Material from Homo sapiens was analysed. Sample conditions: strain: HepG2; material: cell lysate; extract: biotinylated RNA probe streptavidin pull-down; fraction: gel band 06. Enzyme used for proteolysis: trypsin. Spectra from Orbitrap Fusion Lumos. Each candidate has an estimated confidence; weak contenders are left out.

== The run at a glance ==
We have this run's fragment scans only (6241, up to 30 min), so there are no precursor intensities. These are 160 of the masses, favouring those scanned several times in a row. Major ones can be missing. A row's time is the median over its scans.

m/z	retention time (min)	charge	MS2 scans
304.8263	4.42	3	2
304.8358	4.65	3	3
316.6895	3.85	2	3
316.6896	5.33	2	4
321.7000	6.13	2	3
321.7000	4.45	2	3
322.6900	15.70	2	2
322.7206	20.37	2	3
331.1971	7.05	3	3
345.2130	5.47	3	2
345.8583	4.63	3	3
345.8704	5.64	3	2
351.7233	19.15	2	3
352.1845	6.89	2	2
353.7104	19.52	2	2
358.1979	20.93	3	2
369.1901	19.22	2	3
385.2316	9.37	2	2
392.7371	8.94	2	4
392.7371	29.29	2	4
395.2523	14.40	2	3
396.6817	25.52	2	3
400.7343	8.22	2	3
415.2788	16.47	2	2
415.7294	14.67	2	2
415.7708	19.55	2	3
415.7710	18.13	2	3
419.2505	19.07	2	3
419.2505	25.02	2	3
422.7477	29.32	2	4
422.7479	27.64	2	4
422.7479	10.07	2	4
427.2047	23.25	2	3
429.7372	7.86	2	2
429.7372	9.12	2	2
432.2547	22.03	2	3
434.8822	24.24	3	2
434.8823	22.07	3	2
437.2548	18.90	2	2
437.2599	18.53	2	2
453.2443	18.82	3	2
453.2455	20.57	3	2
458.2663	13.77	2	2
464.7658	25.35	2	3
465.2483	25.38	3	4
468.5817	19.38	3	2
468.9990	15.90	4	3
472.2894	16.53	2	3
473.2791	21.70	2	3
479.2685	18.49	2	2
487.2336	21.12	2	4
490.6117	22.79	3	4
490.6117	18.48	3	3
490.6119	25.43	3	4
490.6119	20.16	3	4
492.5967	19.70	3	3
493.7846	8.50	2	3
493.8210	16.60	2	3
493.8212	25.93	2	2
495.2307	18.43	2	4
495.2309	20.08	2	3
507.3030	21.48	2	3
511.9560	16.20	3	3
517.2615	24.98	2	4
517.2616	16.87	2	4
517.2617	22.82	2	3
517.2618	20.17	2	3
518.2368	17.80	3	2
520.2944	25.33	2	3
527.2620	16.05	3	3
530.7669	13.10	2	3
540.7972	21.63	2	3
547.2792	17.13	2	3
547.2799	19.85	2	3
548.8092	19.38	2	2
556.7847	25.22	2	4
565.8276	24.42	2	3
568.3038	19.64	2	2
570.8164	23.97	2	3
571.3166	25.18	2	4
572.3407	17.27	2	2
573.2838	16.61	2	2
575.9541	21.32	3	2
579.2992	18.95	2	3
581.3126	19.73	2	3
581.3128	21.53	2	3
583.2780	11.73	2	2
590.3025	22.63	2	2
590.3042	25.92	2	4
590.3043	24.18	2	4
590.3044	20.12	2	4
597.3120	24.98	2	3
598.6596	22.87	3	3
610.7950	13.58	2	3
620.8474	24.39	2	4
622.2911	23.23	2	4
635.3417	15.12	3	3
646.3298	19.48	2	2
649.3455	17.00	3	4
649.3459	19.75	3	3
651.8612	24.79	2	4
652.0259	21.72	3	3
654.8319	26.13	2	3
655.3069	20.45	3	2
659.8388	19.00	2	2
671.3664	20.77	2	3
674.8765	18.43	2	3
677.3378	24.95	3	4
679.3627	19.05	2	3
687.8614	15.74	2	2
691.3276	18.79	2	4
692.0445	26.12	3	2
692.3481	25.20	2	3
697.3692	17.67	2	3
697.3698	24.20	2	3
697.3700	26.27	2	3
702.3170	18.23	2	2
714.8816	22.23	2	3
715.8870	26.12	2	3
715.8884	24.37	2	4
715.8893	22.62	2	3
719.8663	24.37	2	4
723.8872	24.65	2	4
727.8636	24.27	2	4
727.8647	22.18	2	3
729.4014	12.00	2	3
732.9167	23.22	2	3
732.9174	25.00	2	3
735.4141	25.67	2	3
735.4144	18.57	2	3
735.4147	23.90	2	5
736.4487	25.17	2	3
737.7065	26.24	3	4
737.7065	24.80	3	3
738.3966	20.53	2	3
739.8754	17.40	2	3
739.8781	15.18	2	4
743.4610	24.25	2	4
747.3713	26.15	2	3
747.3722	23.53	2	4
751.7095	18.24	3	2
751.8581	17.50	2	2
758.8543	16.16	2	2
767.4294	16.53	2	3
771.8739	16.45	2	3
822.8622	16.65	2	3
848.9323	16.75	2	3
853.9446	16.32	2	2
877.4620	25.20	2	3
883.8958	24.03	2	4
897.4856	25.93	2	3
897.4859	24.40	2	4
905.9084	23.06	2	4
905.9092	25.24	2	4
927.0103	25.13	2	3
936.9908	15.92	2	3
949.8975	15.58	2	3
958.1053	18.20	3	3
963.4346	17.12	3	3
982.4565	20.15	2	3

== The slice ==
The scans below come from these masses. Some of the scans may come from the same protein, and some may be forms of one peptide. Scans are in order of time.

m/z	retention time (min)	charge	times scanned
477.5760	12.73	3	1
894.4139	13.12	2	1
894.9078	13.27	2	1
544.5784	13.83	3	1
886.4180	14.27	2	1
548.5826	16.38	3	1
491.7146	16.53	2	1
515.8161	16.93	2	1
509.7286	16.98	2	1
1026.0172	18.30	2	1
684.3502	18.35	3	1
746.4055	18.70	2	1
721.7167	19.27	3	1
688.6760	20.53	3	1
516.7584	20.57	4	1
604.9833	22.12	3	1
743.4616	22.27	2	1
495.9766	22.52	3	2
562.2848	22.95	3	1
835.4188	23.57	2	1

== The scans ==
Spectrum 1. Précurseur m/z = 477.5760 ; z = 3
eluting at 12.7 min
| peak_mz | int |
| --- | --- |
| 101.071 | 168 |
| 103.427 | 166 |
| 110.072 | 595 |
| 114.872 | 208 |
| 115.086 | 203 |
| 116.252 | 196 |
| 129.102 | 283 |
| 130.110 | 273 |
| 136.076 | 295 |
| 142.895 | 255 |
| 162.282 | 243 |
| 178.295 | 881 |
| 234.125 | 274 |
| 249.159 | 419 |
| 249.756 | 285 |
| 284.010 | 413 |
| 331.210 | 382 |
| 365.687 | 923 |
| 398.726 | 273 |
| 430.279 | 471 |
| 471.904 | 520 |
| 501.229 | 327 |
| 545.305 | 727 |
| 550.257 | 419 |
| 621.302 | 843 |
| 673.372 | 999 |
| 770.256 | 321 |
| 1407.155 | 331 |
Peak labels: y3 +VGR 331.210 | y4 +V 430.279 | y5 +D 545.305 | y6 +Q 673.372 | b4 550.257 | b5 +A 621.302 | b8^2 +HQD 501.229 | precursor-17^3 471.904 | Imm-Q 101.071 | Imm-H 110.072 | Imm-Y 136.076
First choice: YRTEAHQDVVGR, probability 99%
From: RNA cytidine acetyltransferase (NAT10, Q9H0A0)

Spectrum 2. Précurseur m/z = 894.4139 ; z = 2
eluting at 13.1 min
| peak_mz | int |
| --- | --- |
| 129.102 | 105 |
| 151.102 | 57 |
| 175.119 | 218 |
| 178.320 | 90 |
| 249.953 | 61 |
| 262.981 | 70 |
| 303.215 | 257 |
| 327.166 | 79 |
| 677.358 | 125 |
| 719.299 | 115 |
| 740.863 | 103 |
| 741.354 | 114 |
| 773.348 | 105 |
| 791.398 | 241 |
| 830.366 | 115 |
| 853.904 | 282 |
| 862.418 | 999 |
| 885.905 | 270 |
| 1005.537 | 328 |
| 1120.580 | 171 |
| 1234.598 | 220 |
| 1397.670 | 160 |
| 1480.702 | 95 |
Peak labels: y1 +R 175.119 | y2 +K 303.215 | y6 677.358 | y7 +N 791.398 | y9 +TL 1005.537 | y10 +D 1120.580 | y11 +N 1234.598 | y12 +Y 1397.670 | y14^2 +DM(ox) 830.366 | y13-64 1480.702 | b3-64 327.166 | b6-64 719.299 | precursor-64^2 862.418 | precursor-17^2 885.905
First choice: KDM(ox)YNDTLNGSTEKR, probability 99%
From: KH domain-containing RNA-binding protein QKI (QKI, Q96PU8)

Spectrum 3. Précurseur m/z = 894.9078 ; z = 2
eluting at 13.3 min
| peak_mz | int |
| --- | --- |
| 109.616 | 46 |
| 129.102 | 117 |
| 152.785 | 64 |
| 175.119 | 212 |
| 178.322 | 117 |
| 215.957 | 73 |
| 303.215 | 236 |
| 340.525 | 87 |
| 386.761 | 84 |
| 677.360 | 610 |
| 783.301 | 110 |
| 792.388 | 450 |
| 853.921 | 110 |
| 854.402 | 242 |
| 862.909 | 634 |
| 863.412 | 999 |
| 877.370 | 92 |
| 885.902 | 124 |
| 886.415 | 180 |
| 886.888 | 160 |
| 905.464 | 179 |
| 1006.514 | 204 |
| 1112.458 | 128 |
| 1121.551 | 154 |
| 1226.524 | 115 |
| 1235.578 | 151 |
Compared with scan 2, the neutral mass is about 0.99 Da heavier. Recurring here: scan 2's y1, y2 and y6. Shifted by that mass: scan 2's y7 to 792.388, y9 to 1006.514, y10 to 1121.551, y11 to 1235.578.
Peak labels: y1 +R 175.119 | y2 +K 303.215 | y6 677.360 | y7 +N(deam) 792.388 | y8 +L 905.464 | y9 +T 1006.514 | y10 +D 1121.551 | y11 +N 1235.578 | b6 783.301 | b9 +TLN(deam) 1112.458 | precursor-64^2 862.909 | precursor-18^2 885.902 | precursor-64^2 M+1 863.412
First choice: KDM(ox)YNDTLN(deam)GSTEKR, probability 99%
From: KH domain-containing RNA-binding protein QKI (QKI, Q96PU8)

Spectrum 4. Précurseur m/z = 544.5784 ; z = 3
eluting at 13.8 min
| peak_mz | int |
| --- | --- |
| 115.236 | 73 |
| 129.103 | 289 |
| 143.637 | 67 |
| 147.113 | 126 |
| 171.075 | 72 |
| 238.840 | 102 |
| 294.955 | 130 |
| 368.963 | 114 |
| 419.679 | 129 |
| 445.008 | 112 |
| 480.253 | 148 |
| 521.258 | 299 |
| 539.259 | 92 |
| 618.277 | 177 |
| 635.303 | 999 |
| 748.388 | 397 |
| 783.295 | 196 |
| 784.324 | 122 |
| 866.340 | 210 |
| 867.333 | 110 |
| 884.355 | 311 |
Against scan 2, the neutral mass is about 156.10 Da lighter. Moved by the same mass: that scan's y2 to 147.113 (y1 here), y6 to 521.258 (y5 here), y7 to 635.303 (y6 here).
Peak labels: y1 +K 147.113 | y5 521.258 | y6 +N 635.303 | y7 +L 748.388 | b6 783.295 | b7 +T 884.355 | y1-18 129.103 | y6-17 618.277 | b7-18 866.340 | b7-17 867.333
First choice: KDM(ox)YNDTLNGSTEK, probability 90%
From: KH domain-containing RNA-binding protein QKI (QKI, Q96PU8)

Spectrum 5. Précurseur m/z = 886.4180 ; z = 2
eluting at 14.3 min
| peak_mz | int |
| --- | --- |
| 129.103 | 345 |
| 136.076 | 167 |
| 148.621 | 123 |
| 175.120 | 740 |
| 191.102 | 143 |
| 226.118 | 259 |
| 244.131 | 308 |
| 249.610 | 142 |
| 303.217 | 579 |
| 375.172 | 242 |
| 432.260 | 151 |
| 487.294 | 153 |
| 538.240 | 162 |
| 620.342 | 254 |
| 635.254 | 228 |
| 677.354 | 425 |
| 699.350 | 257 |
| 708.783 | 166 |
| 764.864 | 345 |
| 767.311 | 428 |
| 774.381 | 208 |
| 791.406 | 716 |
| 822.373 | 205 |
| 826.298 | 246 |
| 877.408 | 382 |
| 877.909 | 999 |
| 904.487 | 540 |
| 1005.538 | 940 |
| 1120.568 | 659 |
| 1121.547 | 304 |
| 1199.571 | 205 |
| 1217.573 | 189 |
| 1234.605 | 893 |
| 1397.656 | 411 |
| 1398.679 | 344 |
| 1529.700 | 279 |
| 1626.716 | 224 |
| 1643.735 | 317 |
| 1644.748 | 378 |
Relative to scan 2, the neutral mass is about 15.99 Da lighter. Shared peaks include scan 2's y1, y2, y6, y7, y9, y10, y11 and y12. Shifted by that mass, divided by the ion's charge: that scan's y14^2 to 822.373.
Peak labels: y1 +R 175.120 | y2 +K 303.217 | y3 +E 432.260 | y5 +ST 620.342 | y6 +G 677.354 | y7 +N 791.406 | y8 +L 904.487 | y9 +T 1005.538 | y10 +D 1120.568 | y11 +N 1234.605 | y12 +Y 1397.656 | y12^2 699.350 | y13^2 +M 764.864 | y14 +D 1643.735 | y14^2 822.373 | b2 +KD 244.131 | b3 +M 375.172 | b4 +Y 538.240 | b6 +ND 767.311 | y7-17 774.381 | y11-17 1217.573 | y14-17 1626.716 | b2-18 226.118 | b5-17 635.254 | precursor-18^2 877.408 | precursor-17^2 877.909 | Imm-Y 136.076 | y14 M+1 1644.748
First choice: KDMYNDTLNGSTEKR, probability 99%
From: KH domain-containing RNA-binding protein QKI (QKI, Q96PU8)

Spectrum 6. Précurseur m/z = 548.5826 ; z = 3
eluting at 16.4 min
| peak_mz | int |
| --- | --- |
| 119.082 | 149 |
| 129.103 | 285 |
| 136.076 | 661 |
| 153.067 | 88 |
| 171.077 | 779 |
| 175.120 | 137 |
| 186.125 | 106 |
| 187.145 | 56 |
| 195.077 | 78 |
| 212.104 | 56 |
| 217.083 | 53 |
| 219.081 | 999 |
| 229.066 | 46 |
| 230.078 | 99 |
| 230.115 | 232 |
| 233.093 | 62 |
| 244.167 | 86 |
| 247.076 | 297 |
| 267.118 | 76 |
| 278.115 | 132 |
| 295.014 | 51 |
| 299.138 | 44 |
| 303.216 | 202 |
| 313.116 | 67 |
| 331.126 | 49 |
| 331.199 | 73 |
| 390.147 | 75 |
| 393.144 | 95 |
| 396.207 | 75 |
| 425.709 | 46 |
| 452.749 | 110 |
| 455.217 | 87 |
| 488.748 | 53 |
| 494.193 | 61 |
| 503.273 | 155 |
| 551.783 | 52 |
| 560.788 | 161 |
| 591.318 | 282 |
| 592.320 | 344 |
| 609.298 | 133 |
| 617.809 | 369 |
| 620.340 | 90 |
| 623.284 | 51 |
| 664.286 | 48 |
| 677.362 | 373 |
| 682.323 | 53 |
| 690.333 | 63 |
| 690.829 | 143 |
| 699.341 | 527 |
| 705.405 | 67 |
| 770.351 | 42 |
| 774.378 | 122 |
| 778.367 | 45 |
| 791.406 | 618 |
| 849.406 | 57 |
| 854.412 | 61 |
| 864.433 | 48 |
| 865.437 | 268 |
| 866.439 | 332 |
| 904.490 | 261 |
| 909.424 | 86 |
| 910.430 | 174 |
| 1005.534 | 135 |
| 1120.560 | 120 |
Against scan 5, this peptide measures about 128.10 Da lighter. Recurring here: scan 5's y2, y5, y6, y7, y8, y9, y10 and y12^2. Shifted by that mass: that scan's b3 to 247.076 (b2 here).
Peak labels: y1 +R 175.120 | y2 +K 303.216 | y5 +STE 620.340 | y6 +G 677.362 | y7 +N 791.406 | y7^2 396.207 | y8 +L 904.490 | y8^2 452.749 | y9 +T 1005.534 | y9^2 503.273 | y10 +D 1120.560 | y10^2 560.788 | y11^2 +N 617.809 | y12^2 +Y 699.341 | b2 +DM 247.076 | y7-17 774.378 | y10-18^2 551.783 | y11-17^2 609.298 | y12-18^2 690.333 | y12-17^2 690.829 | b2-18 229.066 | a2 219.081 | DT internal 217.083 | ND internal 230.078 | YN internal 278.115 | NDT-18 internal 313.116 | NDT internal 331.126 | YND internal 393.144 | YNDT internal 494.193 | Imm-Y 136.076
First choice: DMYNDTLNGSTEKR, probability 99%
From: KH domain-containing RNA-binding protein QKI (QKI, Q96PU8)
Another precursor seems to contribute: TQC(cam)IPYSPK (2+, m/z 547.27): b2 230.115 | y2 244.167 | y3 331.199 | b3 390.147 | y5 591.318 | y7 864.433

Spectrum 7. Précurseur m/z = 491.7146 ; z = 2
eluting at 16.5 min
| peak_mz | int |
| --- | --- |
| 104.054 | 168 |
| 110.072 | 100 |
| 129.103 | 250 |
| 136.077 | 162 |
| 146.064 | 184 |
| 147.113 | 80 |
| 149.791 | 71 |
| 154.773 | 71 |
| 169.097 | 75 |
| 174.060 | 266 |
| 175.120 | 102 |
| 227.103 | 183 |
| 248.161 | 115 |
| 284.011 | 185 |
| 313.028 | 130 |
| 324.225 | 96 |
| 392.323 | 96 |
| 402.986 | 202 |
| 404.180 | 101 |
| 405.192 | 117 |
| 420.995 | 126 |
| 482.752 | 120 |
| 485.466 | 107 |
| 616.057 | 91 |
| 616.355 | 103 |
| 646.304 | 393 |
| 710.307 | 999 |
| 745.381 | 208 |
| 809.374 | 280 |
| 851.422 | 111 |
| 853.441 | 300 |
Peak labels: y1 +K 147.113 | y2 +T 248.161 | y6 710.307 | y7 +V 809.374 | y7^2 405.192 | b1 +(ac)-M 174.060 | y1-18 129.103 | y6-64 646.304 | y7-64 745.381 | a1 146.064 | Imm-M 104.054
First choice: (ac)-MVGEM(ox)ETK, probability 98%
From: KH domain-containing RNA-binding protein QKI (QKI, Q96PU8)

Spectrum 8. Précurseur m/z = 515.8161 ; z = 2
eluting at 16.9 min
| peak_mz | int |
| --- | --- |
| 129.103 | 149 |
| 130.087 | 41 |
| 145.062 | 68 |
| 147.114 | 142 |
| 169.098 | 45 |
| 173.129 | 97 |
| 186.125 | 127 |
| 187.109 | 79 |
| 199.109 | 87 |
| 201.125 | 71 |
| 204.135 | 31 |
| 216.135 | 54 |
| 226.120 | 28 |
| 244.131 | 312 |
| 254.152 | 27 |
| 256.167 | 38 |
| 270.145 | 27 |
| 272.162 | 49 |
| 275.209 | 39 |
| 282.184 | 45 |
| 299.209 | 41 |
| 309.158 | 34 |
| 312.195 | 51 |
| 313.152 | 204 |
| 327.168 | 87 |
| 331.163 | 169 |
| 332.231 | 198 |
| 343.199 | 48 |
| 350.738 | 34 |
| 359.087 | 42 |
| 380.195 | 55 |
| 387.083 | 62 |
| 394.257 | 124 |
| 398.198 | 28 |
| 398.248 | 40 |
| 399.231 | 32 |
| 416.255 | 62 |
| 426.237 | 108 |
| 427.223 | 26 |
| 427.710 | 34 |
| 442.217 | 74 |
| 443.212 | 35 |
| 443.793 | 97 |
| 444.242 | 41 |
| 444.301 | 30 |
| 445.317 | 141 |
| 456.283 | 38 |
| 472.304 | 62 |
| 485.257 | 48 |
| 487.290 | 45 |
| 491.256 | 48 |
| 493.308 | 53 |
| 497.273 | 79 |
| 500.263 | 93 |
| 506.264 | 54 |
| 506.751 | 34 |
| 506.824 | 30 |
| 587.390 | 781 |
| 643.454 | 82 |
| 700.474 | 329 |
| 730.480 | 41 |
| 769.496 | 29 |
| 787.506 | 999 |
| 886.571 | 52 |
Peak labels: y1 +K 147.114 | y7 730.480 | y8 +G 787.506 | y8^2 394.257 | y9 +V 886.571 | y9^2 443.793 | y10^2 +G 472.304 | b2 +SG 145.062 | b3 +V 244.131 | y1-18 129.103 | y1-17 130.087 | y2-17 201.125 | y3-18 299.209 | y8-18 769.496 | b3-18 226.120 | a3 216.135
First choice: SGVGKTALVAK, probability 80% / another sequence or form, probability 20%
From: Ciliogenesis and planar polarity effector 2 (CPLANE2, Q9BU20), if the peptide is right

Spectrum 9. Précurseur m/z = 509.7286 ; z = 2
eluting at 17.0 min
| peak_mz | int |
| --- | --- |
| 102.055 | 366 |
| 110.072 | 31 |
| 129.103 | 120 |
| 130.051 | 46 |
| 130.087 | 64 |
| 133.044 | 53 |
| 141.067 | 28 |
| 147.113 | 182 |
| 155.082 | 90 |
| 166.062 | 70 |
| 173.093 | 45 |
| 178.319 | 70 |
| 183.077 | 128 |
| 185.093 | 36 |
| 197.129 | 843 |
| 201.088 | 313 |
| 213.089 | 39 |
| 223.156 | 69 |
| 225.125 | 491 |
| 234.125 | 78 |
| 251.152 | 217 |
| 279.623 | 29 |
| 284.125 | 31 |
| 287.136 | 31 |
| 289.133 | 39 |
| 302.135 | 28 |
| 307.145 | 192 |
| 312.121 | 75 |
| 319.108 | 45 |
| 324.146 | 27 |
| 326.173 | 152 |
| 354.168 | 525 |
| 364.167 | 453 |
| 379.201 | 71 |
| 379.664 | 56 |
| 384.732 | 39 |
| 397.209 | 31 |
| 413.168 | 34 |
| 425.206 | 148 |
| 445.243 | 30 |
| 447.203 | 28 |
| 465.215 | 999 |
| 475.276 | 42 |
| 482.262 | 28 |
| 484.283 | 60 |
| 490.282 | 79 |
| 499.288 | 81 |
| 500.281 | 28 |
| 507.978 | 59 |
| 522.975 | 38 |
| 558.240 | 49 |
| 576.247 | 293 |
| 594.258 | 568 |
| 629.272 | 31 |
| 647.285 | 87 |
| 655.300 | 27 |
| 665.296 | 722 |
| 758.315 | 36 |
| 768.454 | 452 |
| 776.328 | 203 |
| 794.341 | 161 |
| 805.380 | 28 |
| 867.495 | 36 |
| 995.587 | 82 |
Peak labels: y1 +K 147.113 | y2 +C(cam) 307.145 | y3 +G 364.167 | y4 +T 465.215 | y5 +E 594.258 | y6 +A 665.296 | y7 +E 794.341 | b2 +(pyro)-QL 225.125 | b3 +E 354.168 | b4 +A 425.206 | b6 +ET 655.300 | y1-18 129.103 | y1-17 130.087 | y2-18 289.133 | y4-18 447.203 | y5-18 576.247 | y6-18 647.285 | y6-18^2 324.146 | y7-18 776.328 | a2 197.129 | a3 326.173 | a4 397.209 | EA-28 internal 173.093 | EA-18 internal 183.077 | EA internal 201.088 | AET-18 internal 284.125 | AET internal 302.135 | TGC(cam) internal 319.108 | Imm-E 102.055 | Imm-C(cam) 133.044
First choice: (pyro)-QLEAETGC(cam)K, probability 99%
From: KH domain-containing RNA-binding protein QKI (QKI, Q96PU8)

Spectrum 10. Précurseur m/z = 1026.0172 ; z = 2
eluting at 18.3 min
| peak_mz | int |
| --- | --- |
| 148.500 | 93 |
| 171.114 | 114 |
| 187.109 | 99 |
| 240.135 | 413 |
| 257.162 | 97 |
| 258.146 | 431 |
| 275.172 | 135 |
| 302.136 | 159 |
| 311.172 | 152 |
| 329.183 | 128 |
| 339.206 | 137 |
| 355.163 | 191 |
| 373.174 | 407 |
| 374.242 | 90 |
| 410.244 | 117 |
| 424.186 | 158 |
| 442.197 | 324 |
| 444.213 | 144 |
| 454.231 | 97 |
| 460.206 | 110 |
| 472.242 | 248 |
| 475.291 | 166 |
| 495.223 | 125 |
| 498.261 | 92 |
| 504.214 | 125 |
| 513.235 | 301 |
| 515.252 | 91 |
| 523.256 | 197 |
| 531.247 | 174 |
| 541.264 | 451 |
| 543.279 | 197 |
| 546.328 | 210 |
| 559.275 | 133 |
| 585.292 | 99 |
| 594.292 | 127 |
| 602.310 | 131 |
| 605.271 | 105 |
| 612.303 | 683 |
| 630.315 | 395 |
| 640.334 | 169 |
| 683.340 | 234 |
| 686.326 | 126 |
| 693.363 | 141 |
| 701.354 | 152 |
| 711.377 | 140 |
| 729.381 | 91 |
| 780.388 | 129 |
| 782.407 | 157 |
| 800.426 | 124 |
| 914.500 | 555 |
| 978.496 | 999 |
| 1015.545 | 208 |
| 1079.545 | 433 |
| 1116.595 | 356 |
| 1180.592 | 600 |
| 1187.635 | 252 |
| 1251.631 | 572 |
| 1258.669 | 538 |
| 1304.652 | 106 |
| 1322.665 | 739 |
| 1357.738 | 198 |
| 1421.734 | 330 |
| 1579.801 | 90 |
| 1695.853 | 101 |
Peak labels: y2 +QK 275.172 | y3 +V 374.242 | y4 +T 475.291 | y5 +A 546.328 | y6 +M(ox) 693.363 | y9 +PTS 978.496 | y10 +T 1079.545 | y11 +T 1180.592 | y12 +A 1251.631 | y13 +A 1322.665 | y14 +V 1421.734 | y14^2 711.377 | y16 +SA 1579.801 | b2 +VA 171.114 | b3 +S 258.146 | b5 +VD 472.242 | b6 +S 559.275 | b7 +A 630.315 | b8 +V 729.381 | b9 +A 800.426 | y2-18 257.162 | y9-64 914.500 | y10-64 1015.545 | y11-64 1116.595 | y12-64 1187.635 | y13-64 1258.669 | y13-18 1304.652 | y14-64 1357.738 | b3-18 240.135 | b4-18 339.206 | b5-18 454.231 | b6-18 541.264 | b7-18 612.303 | b9-18 782.407 | SV internal 187.109 | SVD internal 302.136 | TVQ-18 internal 311.172 | TVQ internal 329.183 | ASVD internal 373.174 | PTSM(ox)A internal 504.214
First choice: VASVDSAVAATTPTSM(ox)ATVQK, probability 99%
From: Protein CUSTOS (CUSTOS, Q96C57)

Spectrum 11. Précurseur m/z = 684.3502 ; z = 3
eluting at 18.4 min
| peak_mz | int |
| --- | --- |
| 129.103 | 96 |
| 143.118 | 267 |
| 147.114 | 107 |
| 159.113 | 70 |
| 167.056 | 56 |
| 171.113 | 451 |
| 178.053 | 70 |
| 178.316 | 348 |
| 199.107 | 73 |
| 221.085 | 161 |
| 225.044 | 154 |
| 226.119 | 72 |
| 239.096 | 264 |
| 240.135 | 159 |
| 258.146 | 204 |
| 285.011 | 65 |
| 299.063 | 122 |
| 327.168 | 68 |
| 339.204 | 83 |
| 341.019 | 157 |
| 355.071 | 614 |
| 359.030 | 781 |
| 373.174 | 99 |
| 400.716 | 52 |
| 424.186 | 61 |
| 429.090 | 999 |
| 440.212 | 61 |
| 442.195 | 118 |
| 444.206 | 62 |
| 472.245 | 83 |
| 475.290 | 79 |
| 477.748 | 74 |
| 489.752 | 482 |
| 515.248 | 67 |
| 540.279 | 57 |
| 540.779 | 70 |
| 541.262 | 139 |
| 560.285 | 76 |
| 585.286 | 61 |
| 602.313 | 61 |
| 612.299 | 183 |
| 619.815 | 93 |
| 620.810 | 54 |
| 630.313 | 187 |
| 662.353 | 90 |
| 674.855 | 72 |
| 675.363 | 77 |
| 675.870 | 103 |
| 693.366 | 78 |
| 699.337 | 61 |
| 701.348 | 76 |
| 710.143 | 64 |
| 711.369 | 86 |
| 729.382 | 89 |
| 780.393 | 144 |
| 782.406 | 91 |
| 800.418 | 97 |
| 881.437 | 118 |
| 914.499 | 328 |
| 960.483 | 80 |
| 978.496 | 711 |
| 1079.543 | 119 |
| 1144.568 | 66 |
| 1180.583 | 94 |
The same neutral mass as scan 10, in a different charge state and at about the same time. Recurring here: that scan's b8, b9, y4, y6, y9, y10, y11 and y14^2.
Peak labels: y1 +K 147.114 | y4 +TVQ 475.290 | y6 +M(ox)A 693.366 | y7 +S 780.393 | y8 +T 881.437 | y9 +P 978.496 | y9^2 489.752 | y10 +T 1079.543 | y10^2 540.279 | y11 +T 1180.583 | y14^2 +VAA 711.369 | b2 +VA 171.113 | b3 +S 258.146 | b5 +VD 472.245 | b7 +SA 630.313 | b8 +V 729.382 | b9 +A 800.418 | y1-18 129.103 | y9-64 914.499 | y9-18 960.483 | b3-18 240.135 | b4-18 339.204 | b6-18 541.262 | b7-18 612.299 | b9-18 782.406 | a2 143.118 | a7 602.313 | TP internal 199.107 | ASVD internal 373.174 | y10^2 M+1 540.779
First choice: VASVDSAVAATTPTSM(ox)ATVQK, probability 99%
From: Protein CUSTOS (CUSTOS, Q96C57)

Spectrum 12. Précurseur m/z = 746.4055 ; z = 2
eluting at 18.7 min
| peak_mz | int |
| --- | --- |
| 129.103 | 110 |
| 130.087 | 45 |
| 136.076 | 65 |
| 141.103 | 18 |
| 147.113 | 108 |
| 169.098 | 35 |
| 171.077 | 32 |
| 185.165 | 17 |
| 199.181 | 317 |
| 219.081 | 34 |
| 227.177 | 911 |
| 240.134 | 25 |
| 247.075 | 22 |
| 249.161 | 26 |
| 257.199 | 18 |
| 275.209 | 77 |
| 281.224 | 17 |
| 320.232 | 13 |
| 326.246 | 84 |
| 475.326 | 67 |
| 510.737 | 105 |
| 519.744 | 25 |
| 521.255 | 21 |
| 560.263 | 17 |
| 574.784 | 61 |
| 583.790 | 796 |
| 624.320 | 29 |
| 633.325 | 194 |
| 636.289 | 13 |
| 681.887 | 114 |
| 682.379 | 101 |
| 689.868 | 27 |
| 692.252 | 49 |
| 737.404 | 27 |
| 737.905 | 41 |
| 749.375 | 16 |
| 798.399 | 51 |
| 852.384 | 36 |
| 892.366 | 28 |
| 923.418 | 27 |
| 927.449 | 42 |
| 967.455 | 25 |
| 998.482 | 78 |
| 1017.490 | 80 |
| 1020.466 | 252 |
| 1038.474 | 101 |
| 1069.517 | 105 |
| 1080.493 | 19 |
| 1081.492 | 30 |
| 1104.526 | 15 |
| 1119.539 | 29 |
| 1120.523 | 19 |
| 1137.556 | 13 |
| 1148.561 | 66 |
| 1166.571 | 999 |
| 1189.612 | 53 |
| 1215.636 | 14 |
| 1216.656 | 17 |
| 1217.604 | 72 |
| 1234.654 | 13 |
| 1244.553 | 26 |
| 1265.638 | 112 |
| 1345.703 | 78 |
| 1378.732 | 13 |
Peak labels: y1 +K 147.113 | y2 +K 275.209 | y4 +SL 475.326 | y7 +GED(na) 798.399 | y8 +E 927.449 | y9 +A 998.482 | y10 +A 1069.517 | y11 +P 1166.571 | y11^2 583.790 | y12 +V 1265.638 | y12^2 633.325 | y13 +L 1378.732 | y13^2 689.868 | b2 +LL 227.177 | b3 +V 326.246 | b10 1017.490 | b11 +S 1104.526 | b12 +L 1217.604 | b13 +K 1345.703 | y1-18 129.103 | y1-17 130.087 | y2-18 257.199 | y11-18 1148.561 | y11-18^2 574.784 | y12-18^2 624.320 | a2 199.181 | a12 1189.612 | precursor-18^2 737.404 | PA-28 internal 141.103 | PA internal 169.098 | PAA internal 240.134 | precursor-18^2 M+1 737.905
First choice: LLVPAAEGEDSLKK, carrying a sodium ion in place of a proton (+21.982 Da) at an undetermined site, probability 90%
From: KH domain-containing RNA-binding protein QKI (QKI, Q96PU8)

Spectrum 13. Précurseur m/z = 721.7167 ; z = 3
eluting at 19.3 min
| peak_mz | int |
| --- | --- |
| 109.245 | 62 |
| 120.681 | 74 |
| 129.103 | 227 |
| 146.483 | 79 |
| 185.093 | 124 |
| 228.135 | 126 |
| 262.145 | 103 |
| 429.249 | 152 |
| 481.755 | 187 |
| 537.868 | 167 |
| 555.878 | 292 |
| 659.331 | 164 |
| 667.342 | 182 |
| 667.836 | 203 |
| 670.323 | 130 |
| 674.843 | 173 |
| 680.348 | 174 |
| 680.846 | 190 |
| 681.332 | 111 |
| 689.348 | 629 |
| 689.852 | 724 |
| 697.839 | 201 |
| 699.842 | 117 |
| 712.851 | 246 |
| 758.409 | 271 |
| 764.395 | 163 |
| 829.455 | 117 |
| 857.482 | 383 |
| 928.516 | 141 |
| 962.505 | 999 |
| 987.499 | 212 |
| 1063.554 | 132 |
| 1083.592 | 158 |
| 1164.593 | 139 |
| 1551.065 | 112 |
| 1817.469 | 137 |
Peak labels: y7 764.395 | y9 +PT 962.505 | y9^2 481.755 | y10 +T 1063.554 | y11 +T 1164.593 | b8 758.409 | b9 +V 857.482 | b10 +A 928.516 | y1-18 129.103
First choice: KVASVDSAVAATTPTSMATVQK, probability 90%
From: Protein CUSTOS (CUSTOS, Q96C57)

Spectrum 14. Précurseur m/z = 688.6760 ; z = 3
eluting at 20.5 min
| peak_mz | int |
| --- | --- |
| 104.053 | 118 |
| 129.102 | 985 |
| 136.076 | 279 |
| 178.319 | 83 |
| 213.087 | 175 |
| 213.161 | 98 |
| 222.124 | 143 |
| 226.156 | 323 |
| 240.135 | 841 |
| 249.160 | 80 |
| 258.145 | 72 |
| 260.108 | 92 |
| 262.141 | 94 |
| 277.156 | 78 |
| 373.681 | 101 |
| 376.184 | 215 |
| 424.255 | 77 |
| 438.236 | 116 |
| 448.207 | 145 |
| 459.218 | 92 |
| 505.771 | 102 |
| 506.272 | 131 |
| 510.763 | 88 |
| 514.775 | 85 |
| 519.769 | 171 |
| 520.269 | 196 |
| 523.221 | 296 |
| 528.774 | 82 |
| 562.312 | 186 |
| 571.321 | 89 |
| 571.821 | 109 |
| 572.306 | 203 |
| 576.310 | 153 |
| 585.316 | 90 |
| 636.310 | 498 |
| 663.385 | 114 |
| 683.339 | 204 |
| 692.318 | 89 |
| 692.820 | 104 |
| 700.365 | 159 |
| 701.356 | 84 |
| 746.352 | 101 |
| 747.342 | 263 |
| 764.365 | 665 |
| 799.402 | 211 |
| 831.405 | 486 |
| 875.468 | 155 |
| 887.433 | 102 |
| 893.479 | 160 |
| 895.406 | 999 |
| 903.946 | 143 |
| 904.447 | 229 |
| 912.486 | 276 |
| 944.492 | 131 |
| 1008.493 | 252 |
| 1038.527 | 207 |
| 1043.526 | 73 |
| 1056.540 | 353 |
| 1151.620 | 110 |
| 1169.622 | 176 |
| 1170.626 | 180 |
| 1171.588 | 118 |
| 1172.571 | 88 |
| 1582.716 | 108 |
Peak labels: y2 +DK 262.141 | y3 +N 376.184 | y4 +M(ox) 523.221 | y5 +L 636.310 | y6 +Q 764.365 | y7 +M 895.406 | y7^2 448.207 | y8 +L 1008.493 | y11^2 +PDY 692.318 | y15^2 903.946 | b2 +EK 258.145 | b8 893.479 | b9 +Y 1056.540 | b9^2 528.774 | b10 +L 1169.622 | b10^2 585.316 | y1-18 129.102 | y5-64 572.306 | y6-64 700.365 | y6-18 746.352 | y6-17 747.342 | y6-18^2 373.681 | y7-64 831.405 | y8-64 944.492 | b2-18 240.135 | b6-18 663.385 | b8-18 875.468 | b8-18^2 438.236 | b9-18 1038.527 | b9-18^2 519.769 | b10-18 1151.620 | b10-18^2 576.310 | PD internal 213.087 | KP internal 226.156 | YL-28 internal 249.160 | MQ internal 260.108 | YL internal 277.156 | PKPT internal 424.255 | Imm-M 104.053 | Imm-Y 136.076 | b9-18^2 M+1 520.269 | y11^2 M+1 692.820 | y15^2 M+1 904.447 | b10 M+1 1170.626
First choice: EKPKPTPDYLMQLM(ox)NDK, probability 99%
From: KH domain-containing RNA-binding protein QKI (QKI, Q96PU8)

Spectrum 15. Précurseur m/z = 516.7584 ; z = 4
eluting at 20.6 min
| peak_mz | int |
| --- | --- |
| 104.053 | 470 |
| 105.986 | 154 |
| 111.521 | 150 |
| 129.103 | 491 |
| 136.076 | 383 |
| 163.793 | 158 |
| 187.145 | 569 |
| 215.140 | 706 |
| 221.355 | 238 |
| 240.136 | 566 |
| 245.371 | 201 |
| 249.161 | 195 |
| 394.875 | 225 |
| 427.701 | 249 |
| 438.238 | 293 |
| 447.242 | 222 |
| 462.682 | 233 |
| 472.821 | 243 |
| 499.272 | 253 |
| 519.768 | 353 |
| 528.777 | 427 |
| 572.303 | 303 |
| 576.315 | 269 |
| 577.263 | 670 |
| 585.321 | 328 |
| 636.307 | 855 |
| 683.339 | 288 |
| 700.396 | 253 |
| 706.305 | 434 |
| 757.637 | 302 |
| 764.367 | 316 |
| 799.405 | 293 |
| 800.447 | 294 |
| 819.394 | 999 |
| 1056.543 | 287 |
Same neutral mass as scan 14, at another charge and at about the same time. The peaks in common include that scan's b9, b9^2, b10^2, y5 and y6.
Peak labels: y5 636.307 | y6 +Q 764.367 | b8^2 447.242 | b9 +Y 1056.543 | b9^2 528.777 | b10^2 +L 585.321 | y1-18 129.103 | b2-18 240.136 | b8-18^2 438.238 | b9-18^2 519.768 | b10-18^2 576.315 | Imm-M 104.053 | Imm-Y 136.076
First choice: EKPKPTPDYLMQLM(ox)NDK, probability 90%
From: KH domain-containing RNA-binding protein QKI (QKI, Q96PU8)

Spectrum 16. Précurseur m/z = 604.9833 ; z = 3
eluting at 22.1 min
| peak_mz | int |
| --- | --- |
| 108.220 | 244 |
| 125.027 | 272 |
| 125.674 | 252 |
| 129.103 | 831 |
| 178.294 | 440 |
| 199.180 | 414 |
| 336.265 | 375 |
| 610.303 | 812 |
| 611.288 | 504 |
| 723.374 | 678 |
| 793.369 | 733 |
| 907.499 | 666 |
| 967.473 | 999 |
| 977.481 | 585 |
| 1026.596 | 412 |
Peak labels: y5 610.303 | y6 +L 723.374 | y8 +AI 907.499 | b6 793.369 | b8 +LA 977.481
First choice: KM(ox)QLM(ox)ELAILNGTYR, probability 90%
From: KH domain-containing RNA-binding protein QKI (QKI, Q96PU8)

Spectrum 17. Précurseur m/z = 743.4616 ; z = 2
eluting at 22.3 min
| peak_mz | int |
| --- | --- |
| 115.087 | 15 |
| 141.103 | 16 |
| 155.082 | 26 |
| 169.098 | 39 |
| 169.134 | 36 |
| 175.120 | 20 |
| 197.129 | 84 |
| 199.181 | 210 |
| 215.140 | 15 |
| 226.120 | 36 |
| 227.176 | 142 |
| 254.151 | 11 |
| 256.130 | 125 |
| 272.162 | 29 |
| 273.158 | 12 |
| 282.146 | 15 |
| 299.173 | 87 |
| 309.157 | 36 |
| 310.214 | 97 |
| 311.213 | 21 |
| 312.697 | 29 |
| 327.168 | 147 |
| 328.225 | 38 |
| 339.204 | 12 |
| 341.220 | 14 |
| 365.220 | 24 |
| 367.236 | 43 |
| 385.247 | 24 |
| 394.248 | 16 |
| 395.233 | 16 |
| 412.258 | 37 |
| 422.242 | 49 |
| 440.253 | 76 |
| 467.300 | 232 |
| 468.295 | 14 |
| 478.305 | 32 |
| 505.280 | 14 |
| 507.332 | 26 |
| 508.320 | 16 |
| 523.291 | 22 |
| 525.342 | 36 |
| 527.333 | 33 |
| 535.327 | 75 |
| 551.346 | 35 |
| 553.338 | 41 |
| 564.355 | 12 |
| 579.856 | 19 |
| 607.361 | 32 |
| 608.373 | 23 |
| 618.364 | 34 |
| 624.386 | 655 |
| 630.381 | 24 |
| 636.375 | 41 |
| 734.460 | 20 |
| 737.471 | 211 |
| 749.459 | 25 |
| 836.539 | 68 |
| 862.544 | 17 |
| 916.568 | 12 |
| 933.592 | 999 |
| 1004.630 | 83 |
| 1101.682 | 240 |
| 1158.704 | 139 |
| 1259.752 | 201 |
Peak labels: y1 +R 175.120 | y5 527.333 | y6 +P 624.386 | y7 +L 737.471 | y8 +V 836.539 | y9 +P 933.592 | y9^2 467.300 | y10 +A 1004.630 | y11 +P 1101.682 | y11^2 551.346 | y12 +G 1158.704 | y12^2 579.856 | y13 +T 1259.752 | y13^2 630.381 | b2 +II 227.176 | b3 +T 328.225 | b4 +G 385.247 | b6 +PA 553.338 | b8 +PV 749.459 | b9 +L 862.544 | y6-17 607.361 | y9-17 916.568 | b3-18 310.214 | b4-18 367.236 | b6-18 535.327 | a2 199.181 | a6 525.342 | precursor-18^2 734.460 | PA-28 internal 141.103 | GP internal 155.082 | PA internal 169.098 | PV-28 internal 169.134 | PV internal 197.129 | IT internal 215.140 | GPA internal 226.120 | ITG-18 internal 254.151 | TGP internal 256.130 | ITG internal 272.162 | TGPA internal 327.168 | PAPV internal 365.220 | PAPVL internal 478.305
First choice: IITGPAPVLPPAALR, probability 99%
From: KH domain-containing RNA-binding protein QKI (QKI, Q96PU8)

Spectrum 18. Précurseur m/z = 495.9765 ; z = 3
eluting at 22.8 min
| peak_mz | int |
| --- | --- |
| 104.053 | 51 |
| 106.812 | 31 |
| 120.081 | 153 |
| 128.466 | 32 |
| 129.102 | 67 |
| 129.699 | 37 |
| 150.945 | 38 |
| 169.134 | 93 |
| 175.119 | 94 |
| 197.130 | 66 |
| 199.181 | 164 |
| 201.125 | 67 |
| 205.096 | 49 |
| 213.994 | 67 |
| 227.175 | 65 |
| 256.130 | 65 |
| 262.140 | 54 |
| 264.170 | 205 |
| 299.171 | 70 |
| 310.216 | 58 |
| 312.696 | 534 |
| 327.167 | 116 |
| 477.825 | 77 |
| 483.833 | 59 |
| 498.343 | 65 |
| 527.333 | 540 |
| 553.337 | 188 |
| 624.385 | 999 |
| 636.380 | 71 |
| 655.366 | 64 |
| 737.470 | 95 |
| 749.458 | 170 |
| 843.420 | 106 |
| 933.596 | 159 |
The same neutral mass as scan 17, at another charge. Shared peaks include that scan's b2, b6, b8, y1, y5, y6, y7 and y9.
Peak labels: y1 +R 175.119 | y5 527.333 | y5^2 264.170 | y6 +P 624.385 | y6^2 312.696 | y7 +L 737.470 | y9 +PV 933.596 | b2 +II 227.175 | b6 553.337 | b8 +PV 749.458 | b3-18 310.216 | a2 199.181 | PV-28 internal 169.134 | PV internal 197.130 | TGP internal 256.130 | TGPA internal 327.167
First choice: IITGPAPVLPPAALR, probability 90%
From: KH domain-containing RNA-binding protein QKI (QKI, Q96PU8)

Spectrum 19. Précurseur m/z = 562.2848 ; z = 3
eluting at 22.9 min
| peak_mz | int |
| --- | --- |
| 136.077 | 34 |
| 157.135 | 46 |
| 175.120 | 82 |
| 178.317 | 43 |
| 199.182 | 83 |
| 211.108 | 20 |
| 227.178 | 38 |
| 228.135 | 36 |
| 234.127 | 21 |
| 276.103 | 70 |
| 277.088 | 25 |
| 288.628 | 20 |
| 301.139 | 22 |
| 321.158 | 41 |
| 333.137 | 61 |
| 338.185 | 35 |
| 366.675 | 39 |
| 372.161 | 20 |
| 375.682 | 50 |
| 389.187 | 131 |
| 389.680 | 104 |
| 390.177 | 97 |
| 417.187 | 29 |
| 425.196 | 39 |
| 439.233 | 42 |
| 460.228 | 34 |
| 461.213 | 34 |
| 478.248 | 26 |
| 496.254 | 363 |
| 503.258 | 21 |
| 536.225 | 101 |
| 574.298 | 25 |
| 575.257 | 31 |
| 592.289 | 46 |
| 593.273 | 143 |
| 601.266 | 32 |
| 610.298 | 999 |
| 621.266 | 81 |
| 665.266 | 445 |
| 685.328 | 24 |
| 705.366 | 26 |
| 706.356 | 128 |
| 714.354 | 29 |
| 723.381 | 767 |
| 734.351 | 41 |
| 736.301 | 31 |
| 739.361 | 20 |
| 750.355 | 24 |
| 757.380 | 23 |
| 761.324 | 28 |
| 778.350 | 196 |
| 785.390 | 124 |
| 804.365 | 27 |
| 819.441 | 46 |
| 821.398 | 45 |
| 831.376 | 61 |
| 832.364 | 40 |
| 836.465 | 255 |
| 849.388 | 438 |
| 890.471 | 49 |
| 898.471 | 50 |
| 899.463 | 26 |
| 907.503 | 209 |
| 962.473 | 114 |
Against scan 16, the neutral mass is about 128.10 Da lighter. Shared peaks include that scan's y5, y6 and y8. Moved by the same mass: scan 16's b6 to 665.266 (b5 here), b8 to 849.388 (b7 here).
Peak labels: y1 +R 175.120 | y2 +Y 338.185 | y3 +T 439.233 | y4 +G 496.254 | y5 +N 610.298 | y6 +L 723.381 | y7 +I 836.465 | y8 +A 907.503 | b2 +M(ox)Q 276.103 | b3 +L 389.187 | b4 +M(ox) 536.225 | b5 +E 665.266 | b6 +L 778.350 | b7 +A 849.388 | b8 +I 962.473 | y2-17 321.158 | y4-18 478.248 | y5-18 592.289 | y5-17 593.273 | y6-17 706.356 | y7-17 819.441 | y8-17 890.471 | b3-17 372.161 | b5-64 601.266 | b6-64 714.354 | b6-17 761.324 | b7-64 785.390 | b7-18 831.376 | b7-17 832.364 | b8-64 898.471 | a6 750.355 | a7 821.398 | IL-28 internal 199.182 | IL internal 227.178 | LN internal 228.135 | M(ox)E internal 277.088 | LM(ox)EL internal 503.258 | Imm-Y 136.077
First choice: M(ox)QLM(ox)ELAILNGTYR, probability 99%
From: KH domain-containing RNA-binding protein QKI (QKI, Q96PU8)

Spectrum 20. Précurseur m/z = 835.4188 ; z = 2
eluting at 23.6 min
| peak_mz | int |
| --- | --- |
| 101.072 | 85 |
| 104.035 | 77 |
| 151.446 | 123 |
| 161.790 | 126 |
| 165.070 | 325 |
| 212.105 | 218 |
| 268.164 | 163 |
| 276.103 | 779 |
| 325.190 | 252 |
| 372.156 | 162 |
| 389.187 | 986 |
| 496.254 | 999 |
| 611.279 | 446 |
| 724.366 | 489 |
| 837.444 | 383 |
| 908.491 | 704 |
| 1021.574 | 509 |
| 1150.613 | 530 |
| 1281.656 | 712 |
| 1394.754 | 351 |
Compared with scan 19, the neutral mass is about 15.01 Da lighter. Shared peaks include scan 19's b2, b3 and y4.
Peak labels: y4 496.254 | y5 +N(deam) 611.279 | y6 +L 724.366 | y7 +I 837.444 | y8 +A 908.491 | y9 +L 1021.574 | y10 +E 1150.613 | y11 +M 1281.656 | y12 +L 1394.754 | b2 +M(ox)Q 276.103 | b3 +L 389.187 | b2-64 212.105 | b3-64 325.190 | Imm-Q 101.072
First choice: M(ox)QLMELAILN(deam)GTYR, probability 99%
From: KH domain-containing RNA-binding protein QKI (QKI, Q96PU8)

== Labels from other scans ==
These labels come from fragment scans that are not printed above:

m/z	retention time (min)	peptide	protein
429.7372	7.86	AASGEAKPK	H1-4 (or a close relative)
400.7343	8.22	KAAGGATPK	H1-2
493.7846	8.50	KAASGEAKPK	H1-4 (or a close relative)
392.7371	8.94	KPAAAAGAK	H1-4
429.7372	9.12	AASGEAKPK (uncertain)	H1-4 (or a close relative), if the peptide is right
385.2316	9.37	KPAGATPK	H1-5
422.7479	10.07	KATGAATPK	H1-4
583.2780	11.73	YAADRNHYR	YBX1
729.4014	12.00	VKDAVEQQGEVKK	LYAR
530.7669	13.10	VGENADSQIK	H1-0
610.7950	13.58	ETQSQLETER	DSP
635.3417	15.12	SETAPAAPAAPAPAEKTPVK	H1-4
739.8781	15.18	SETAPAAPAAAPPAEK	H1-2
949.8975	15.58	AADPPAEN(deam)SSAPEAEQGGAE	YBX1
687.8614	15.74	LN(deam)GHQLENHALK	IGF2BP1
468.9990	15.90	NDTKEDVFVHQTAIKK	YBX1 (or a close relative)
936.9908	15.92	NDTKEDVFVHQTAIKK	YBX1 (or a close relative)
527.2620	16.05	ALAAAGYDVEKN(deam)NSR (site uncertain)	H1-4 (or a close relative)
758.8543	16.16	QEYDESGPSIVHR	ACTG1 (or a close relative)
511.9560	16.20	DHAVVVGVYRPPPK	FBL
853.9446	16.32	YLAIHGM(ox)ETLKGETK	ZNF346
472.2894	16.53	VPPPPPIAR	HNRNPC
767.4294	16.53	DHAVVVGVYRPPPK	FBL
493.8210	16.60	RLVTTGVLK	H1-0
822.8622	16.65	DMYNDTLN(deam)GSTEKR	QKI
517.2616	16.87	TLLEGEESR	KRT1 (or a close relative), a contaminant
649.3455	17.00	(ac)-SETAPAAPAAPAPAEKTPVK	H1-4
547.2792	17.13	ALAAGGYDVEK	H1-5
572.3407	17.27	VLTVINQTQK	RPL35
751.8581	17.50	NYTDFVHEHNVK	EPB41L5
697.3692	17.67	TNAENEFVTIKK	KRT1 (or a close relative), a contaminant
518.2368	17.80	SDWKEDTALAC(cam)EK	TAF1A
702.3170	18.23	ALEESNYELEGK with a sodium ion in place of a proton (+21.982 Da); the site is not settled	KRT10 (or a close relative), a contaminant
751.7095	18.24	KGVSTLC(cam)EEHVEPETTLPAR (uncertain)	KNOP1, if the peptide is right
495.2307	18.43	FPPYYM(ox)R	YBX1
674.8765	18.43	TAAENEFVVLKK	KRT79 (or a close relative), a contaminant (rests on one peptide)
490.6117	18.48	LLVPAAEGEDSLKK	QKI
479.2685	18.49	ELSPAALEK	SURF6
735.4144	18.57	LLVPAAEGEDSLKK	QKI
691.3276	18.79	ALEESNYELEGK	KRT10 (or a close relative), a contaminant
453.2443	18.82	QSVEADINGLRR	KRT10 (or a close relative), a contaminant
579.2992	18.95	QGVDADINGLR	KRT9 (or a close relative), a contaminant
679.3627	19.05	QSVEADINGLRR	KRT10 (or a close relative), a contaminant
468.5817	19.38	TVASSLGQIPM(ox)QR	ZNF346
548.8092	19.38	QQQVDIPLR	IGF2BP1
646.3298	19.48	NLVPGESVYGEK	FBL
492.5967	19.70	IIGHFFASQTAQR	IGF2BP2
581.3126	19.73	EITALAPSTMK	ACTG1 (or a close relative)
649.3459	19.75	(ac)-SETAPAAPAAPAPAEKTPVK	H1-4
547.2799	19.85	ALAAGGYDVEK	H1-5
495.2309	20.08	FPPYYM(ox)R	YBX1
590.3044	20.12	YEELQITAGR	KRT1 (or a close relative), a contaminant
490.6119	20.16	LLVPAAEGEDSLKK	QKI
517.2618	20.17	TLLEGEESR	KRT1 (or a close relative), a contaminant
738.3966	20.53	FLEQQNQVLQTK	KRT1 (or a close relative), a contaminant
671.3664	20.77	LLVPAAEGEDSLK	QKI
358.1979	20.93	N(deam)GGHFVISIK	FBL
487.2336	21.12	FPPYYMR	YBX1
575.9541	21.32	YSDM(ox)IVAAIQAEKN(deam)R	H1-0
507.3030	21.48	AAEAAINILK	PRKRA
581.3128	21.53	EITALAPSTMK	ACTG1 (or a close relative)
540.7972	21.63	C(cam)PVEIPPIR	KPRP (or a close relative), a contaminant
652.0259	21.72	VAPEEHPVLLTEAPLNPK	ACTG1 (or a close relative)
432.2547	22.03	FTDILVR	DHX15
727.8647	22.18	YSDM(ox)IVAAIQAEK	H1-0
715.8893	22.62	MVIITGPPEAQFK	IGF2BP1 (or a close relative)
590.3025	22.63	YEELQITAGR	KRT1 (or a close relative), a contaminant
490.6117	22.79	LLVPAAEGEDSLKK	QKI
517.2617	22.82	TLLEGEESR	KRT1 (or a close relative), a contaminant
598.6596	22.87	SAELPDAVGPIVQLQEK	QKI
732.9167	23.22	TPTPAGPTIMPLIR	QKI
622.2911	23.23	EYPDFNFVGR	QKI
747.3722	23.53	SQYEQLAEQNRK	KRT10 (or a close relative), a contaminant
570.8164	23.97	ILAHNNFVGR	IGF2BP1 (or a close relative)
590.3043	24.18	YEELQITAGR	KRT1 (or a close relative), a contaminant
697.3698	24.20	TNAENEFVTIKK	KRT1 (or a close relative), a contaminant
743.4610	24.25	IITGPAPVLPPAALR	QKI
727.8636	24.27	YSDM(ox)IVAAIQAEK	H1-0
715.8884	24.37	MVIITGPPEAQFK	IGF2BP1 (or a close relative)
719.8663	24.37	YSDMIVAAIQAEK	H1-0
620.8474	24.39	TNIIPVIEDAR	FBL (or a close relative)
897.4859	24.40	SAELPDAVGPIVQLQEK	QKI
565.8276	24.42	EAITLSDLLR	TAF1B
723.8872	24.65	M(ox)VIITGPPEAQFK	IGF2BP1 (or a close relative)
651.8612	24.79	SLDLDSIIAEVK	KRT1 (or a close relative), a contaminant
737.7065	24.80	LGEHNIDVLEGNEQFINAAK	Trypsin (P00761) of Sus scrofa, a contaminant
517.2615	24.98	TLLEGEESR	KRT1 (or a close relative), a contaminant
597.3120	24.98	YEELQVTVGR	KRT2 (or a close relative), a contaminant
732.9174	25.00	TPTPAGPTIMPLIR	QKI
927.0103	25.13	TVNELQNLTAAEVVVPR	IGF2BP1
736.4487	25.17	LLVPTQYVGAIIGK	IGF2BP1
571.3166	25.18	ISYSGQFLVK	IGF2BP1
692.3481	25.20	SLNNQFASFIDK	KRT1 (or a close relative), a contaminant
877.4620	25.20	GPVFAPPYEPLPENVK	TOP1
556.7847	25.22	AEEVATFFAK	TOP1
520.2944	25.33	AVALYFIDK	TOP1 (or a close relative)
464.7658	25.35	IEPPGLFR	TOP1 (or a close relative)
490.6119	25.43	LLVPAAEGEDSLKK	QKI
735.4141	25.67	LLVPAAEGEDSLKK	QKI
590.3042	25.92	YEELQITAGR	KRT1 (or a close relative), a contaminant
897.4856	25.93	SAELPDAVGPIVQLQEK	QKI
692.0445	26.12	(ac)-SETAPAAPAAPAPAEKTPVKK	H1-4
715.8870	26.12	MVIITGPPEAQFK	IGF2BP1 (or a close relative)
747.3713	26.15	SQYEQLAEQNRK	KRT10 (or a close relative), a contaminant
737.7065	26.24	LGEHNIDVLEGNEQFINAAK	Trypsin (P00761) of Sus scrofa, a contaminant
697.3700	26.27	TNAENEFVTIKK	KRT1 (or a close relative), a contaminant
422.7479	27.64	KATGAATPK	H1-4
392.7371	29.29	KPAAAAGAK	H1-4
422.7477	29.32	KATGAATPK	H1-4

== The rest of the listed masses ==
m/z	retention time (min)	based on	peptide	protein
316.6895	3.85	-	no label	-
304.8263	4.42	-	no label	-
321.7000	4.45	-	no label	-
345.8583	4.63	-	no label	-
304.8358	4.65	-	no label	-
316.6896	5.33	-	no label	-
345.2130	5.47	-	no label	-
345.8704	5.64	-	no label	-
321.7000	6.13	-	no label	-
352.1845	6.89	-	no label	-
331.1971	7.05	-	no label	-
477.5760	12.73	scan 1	YRTEAHQDVVGR	NAT10
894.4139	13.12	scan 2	KDM(ox)YNDTLNGSTEKR	QKI
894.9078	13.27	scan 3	KDM(ox)YNDTLN(deam)GSTEKR	QKI
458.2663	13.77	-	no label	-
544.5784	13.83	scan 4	KDM(ox)YNDTLNGSTEK	QKI
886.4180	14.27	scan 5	KDMYNDTLNGSTEKR	QKI
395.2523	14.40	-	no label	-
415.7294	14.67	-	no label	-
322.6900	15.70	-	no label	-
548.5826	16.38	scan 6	DMYNDTLNGSTEKR	QKI
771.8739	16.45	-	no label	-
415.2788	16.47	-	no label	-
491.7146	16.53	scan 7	(ac)-MVGEM(ox)ETK	QKI
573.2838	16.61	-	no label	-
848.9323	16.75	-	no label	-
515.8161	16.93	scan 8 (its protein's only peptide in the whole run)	SGVGKTALVAK (uncertain)	CPLANE2, if the peptide is right (rests on one peptide)
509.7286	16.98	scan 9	(pyro)-QLEAETGC(cam)K	QKI
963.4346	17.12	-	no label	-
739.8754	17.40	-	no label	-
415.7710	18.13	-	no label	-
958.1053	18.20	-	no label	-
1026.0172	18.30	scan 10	VASVDSAVAATTPTSM(ox)ATVQK	CUSTOS
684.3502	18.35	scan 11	VASVDSAVAATTPTSM(ox)ATVQK	CUSTOS
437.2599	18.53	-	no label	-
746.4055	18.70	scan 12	LLVPAAEGEDSLKK + a sodium ion in place of a proton (+21.982 Da) (site open)	QKI
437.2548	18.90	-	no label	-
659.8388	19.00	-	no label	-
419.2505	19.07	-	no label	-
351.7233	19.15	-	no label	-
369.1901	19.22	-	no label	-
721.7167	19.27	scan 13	KVASVDSAVAATTPTSMATVQK	CUSTOS
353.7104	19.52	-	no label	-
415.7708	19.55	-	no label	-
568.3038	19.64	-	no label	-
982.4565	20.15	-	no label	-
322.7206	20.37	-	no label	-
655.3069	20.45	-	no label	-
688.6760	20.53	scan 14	EKPKPTPDYLMQLM(ox)NDK	QKI
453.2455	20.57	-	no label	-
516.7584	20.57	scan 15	EKPKPTPDYLMQLM(ox)NDK	QKI
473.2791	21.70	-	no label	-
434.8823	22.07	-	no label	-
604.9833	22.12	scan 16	KM(ox)QLM(ox)ELAILNGTYR	QKI
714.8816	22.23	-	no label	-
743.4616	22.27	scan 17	IITGPAPVLPPAALR	QKI
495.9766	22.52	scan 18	IITGPAPVLPPAALR	QKI
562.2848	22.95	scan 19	M(ox)QLM(ox)ELAILNGTYR	QKI
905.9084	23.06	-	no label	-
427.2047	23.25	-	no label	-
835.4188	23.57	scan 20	M(ox)QLMELAILN(deam)GTYR	QKI
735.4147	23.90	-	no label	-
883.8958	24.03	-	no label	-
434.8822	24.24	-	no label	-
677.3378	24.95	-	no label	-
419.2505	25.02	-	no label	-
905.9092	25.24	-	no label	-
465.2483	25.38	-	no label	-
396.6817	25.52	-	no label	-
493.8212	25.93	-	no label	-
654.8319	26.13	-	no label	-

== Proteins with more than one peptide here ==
- Scans 2, 3, 4, 5, 6, 7, 9, 12, 14, 15, 16, 17, 18, 19 and 20: 10 peptides of KH domain-containing RNA-binding protein QKI (QKI, Q96PU8). These scans cover residues 1-25, 54-68, 112-120, 178-205 and 228-242 of its 341 residues.
- Scans 10, 11 and 13: 2 peptides of Protein CUSTOS (CUSTOS, Q96C57). These scans cover residues 199-220 of its 262 residues.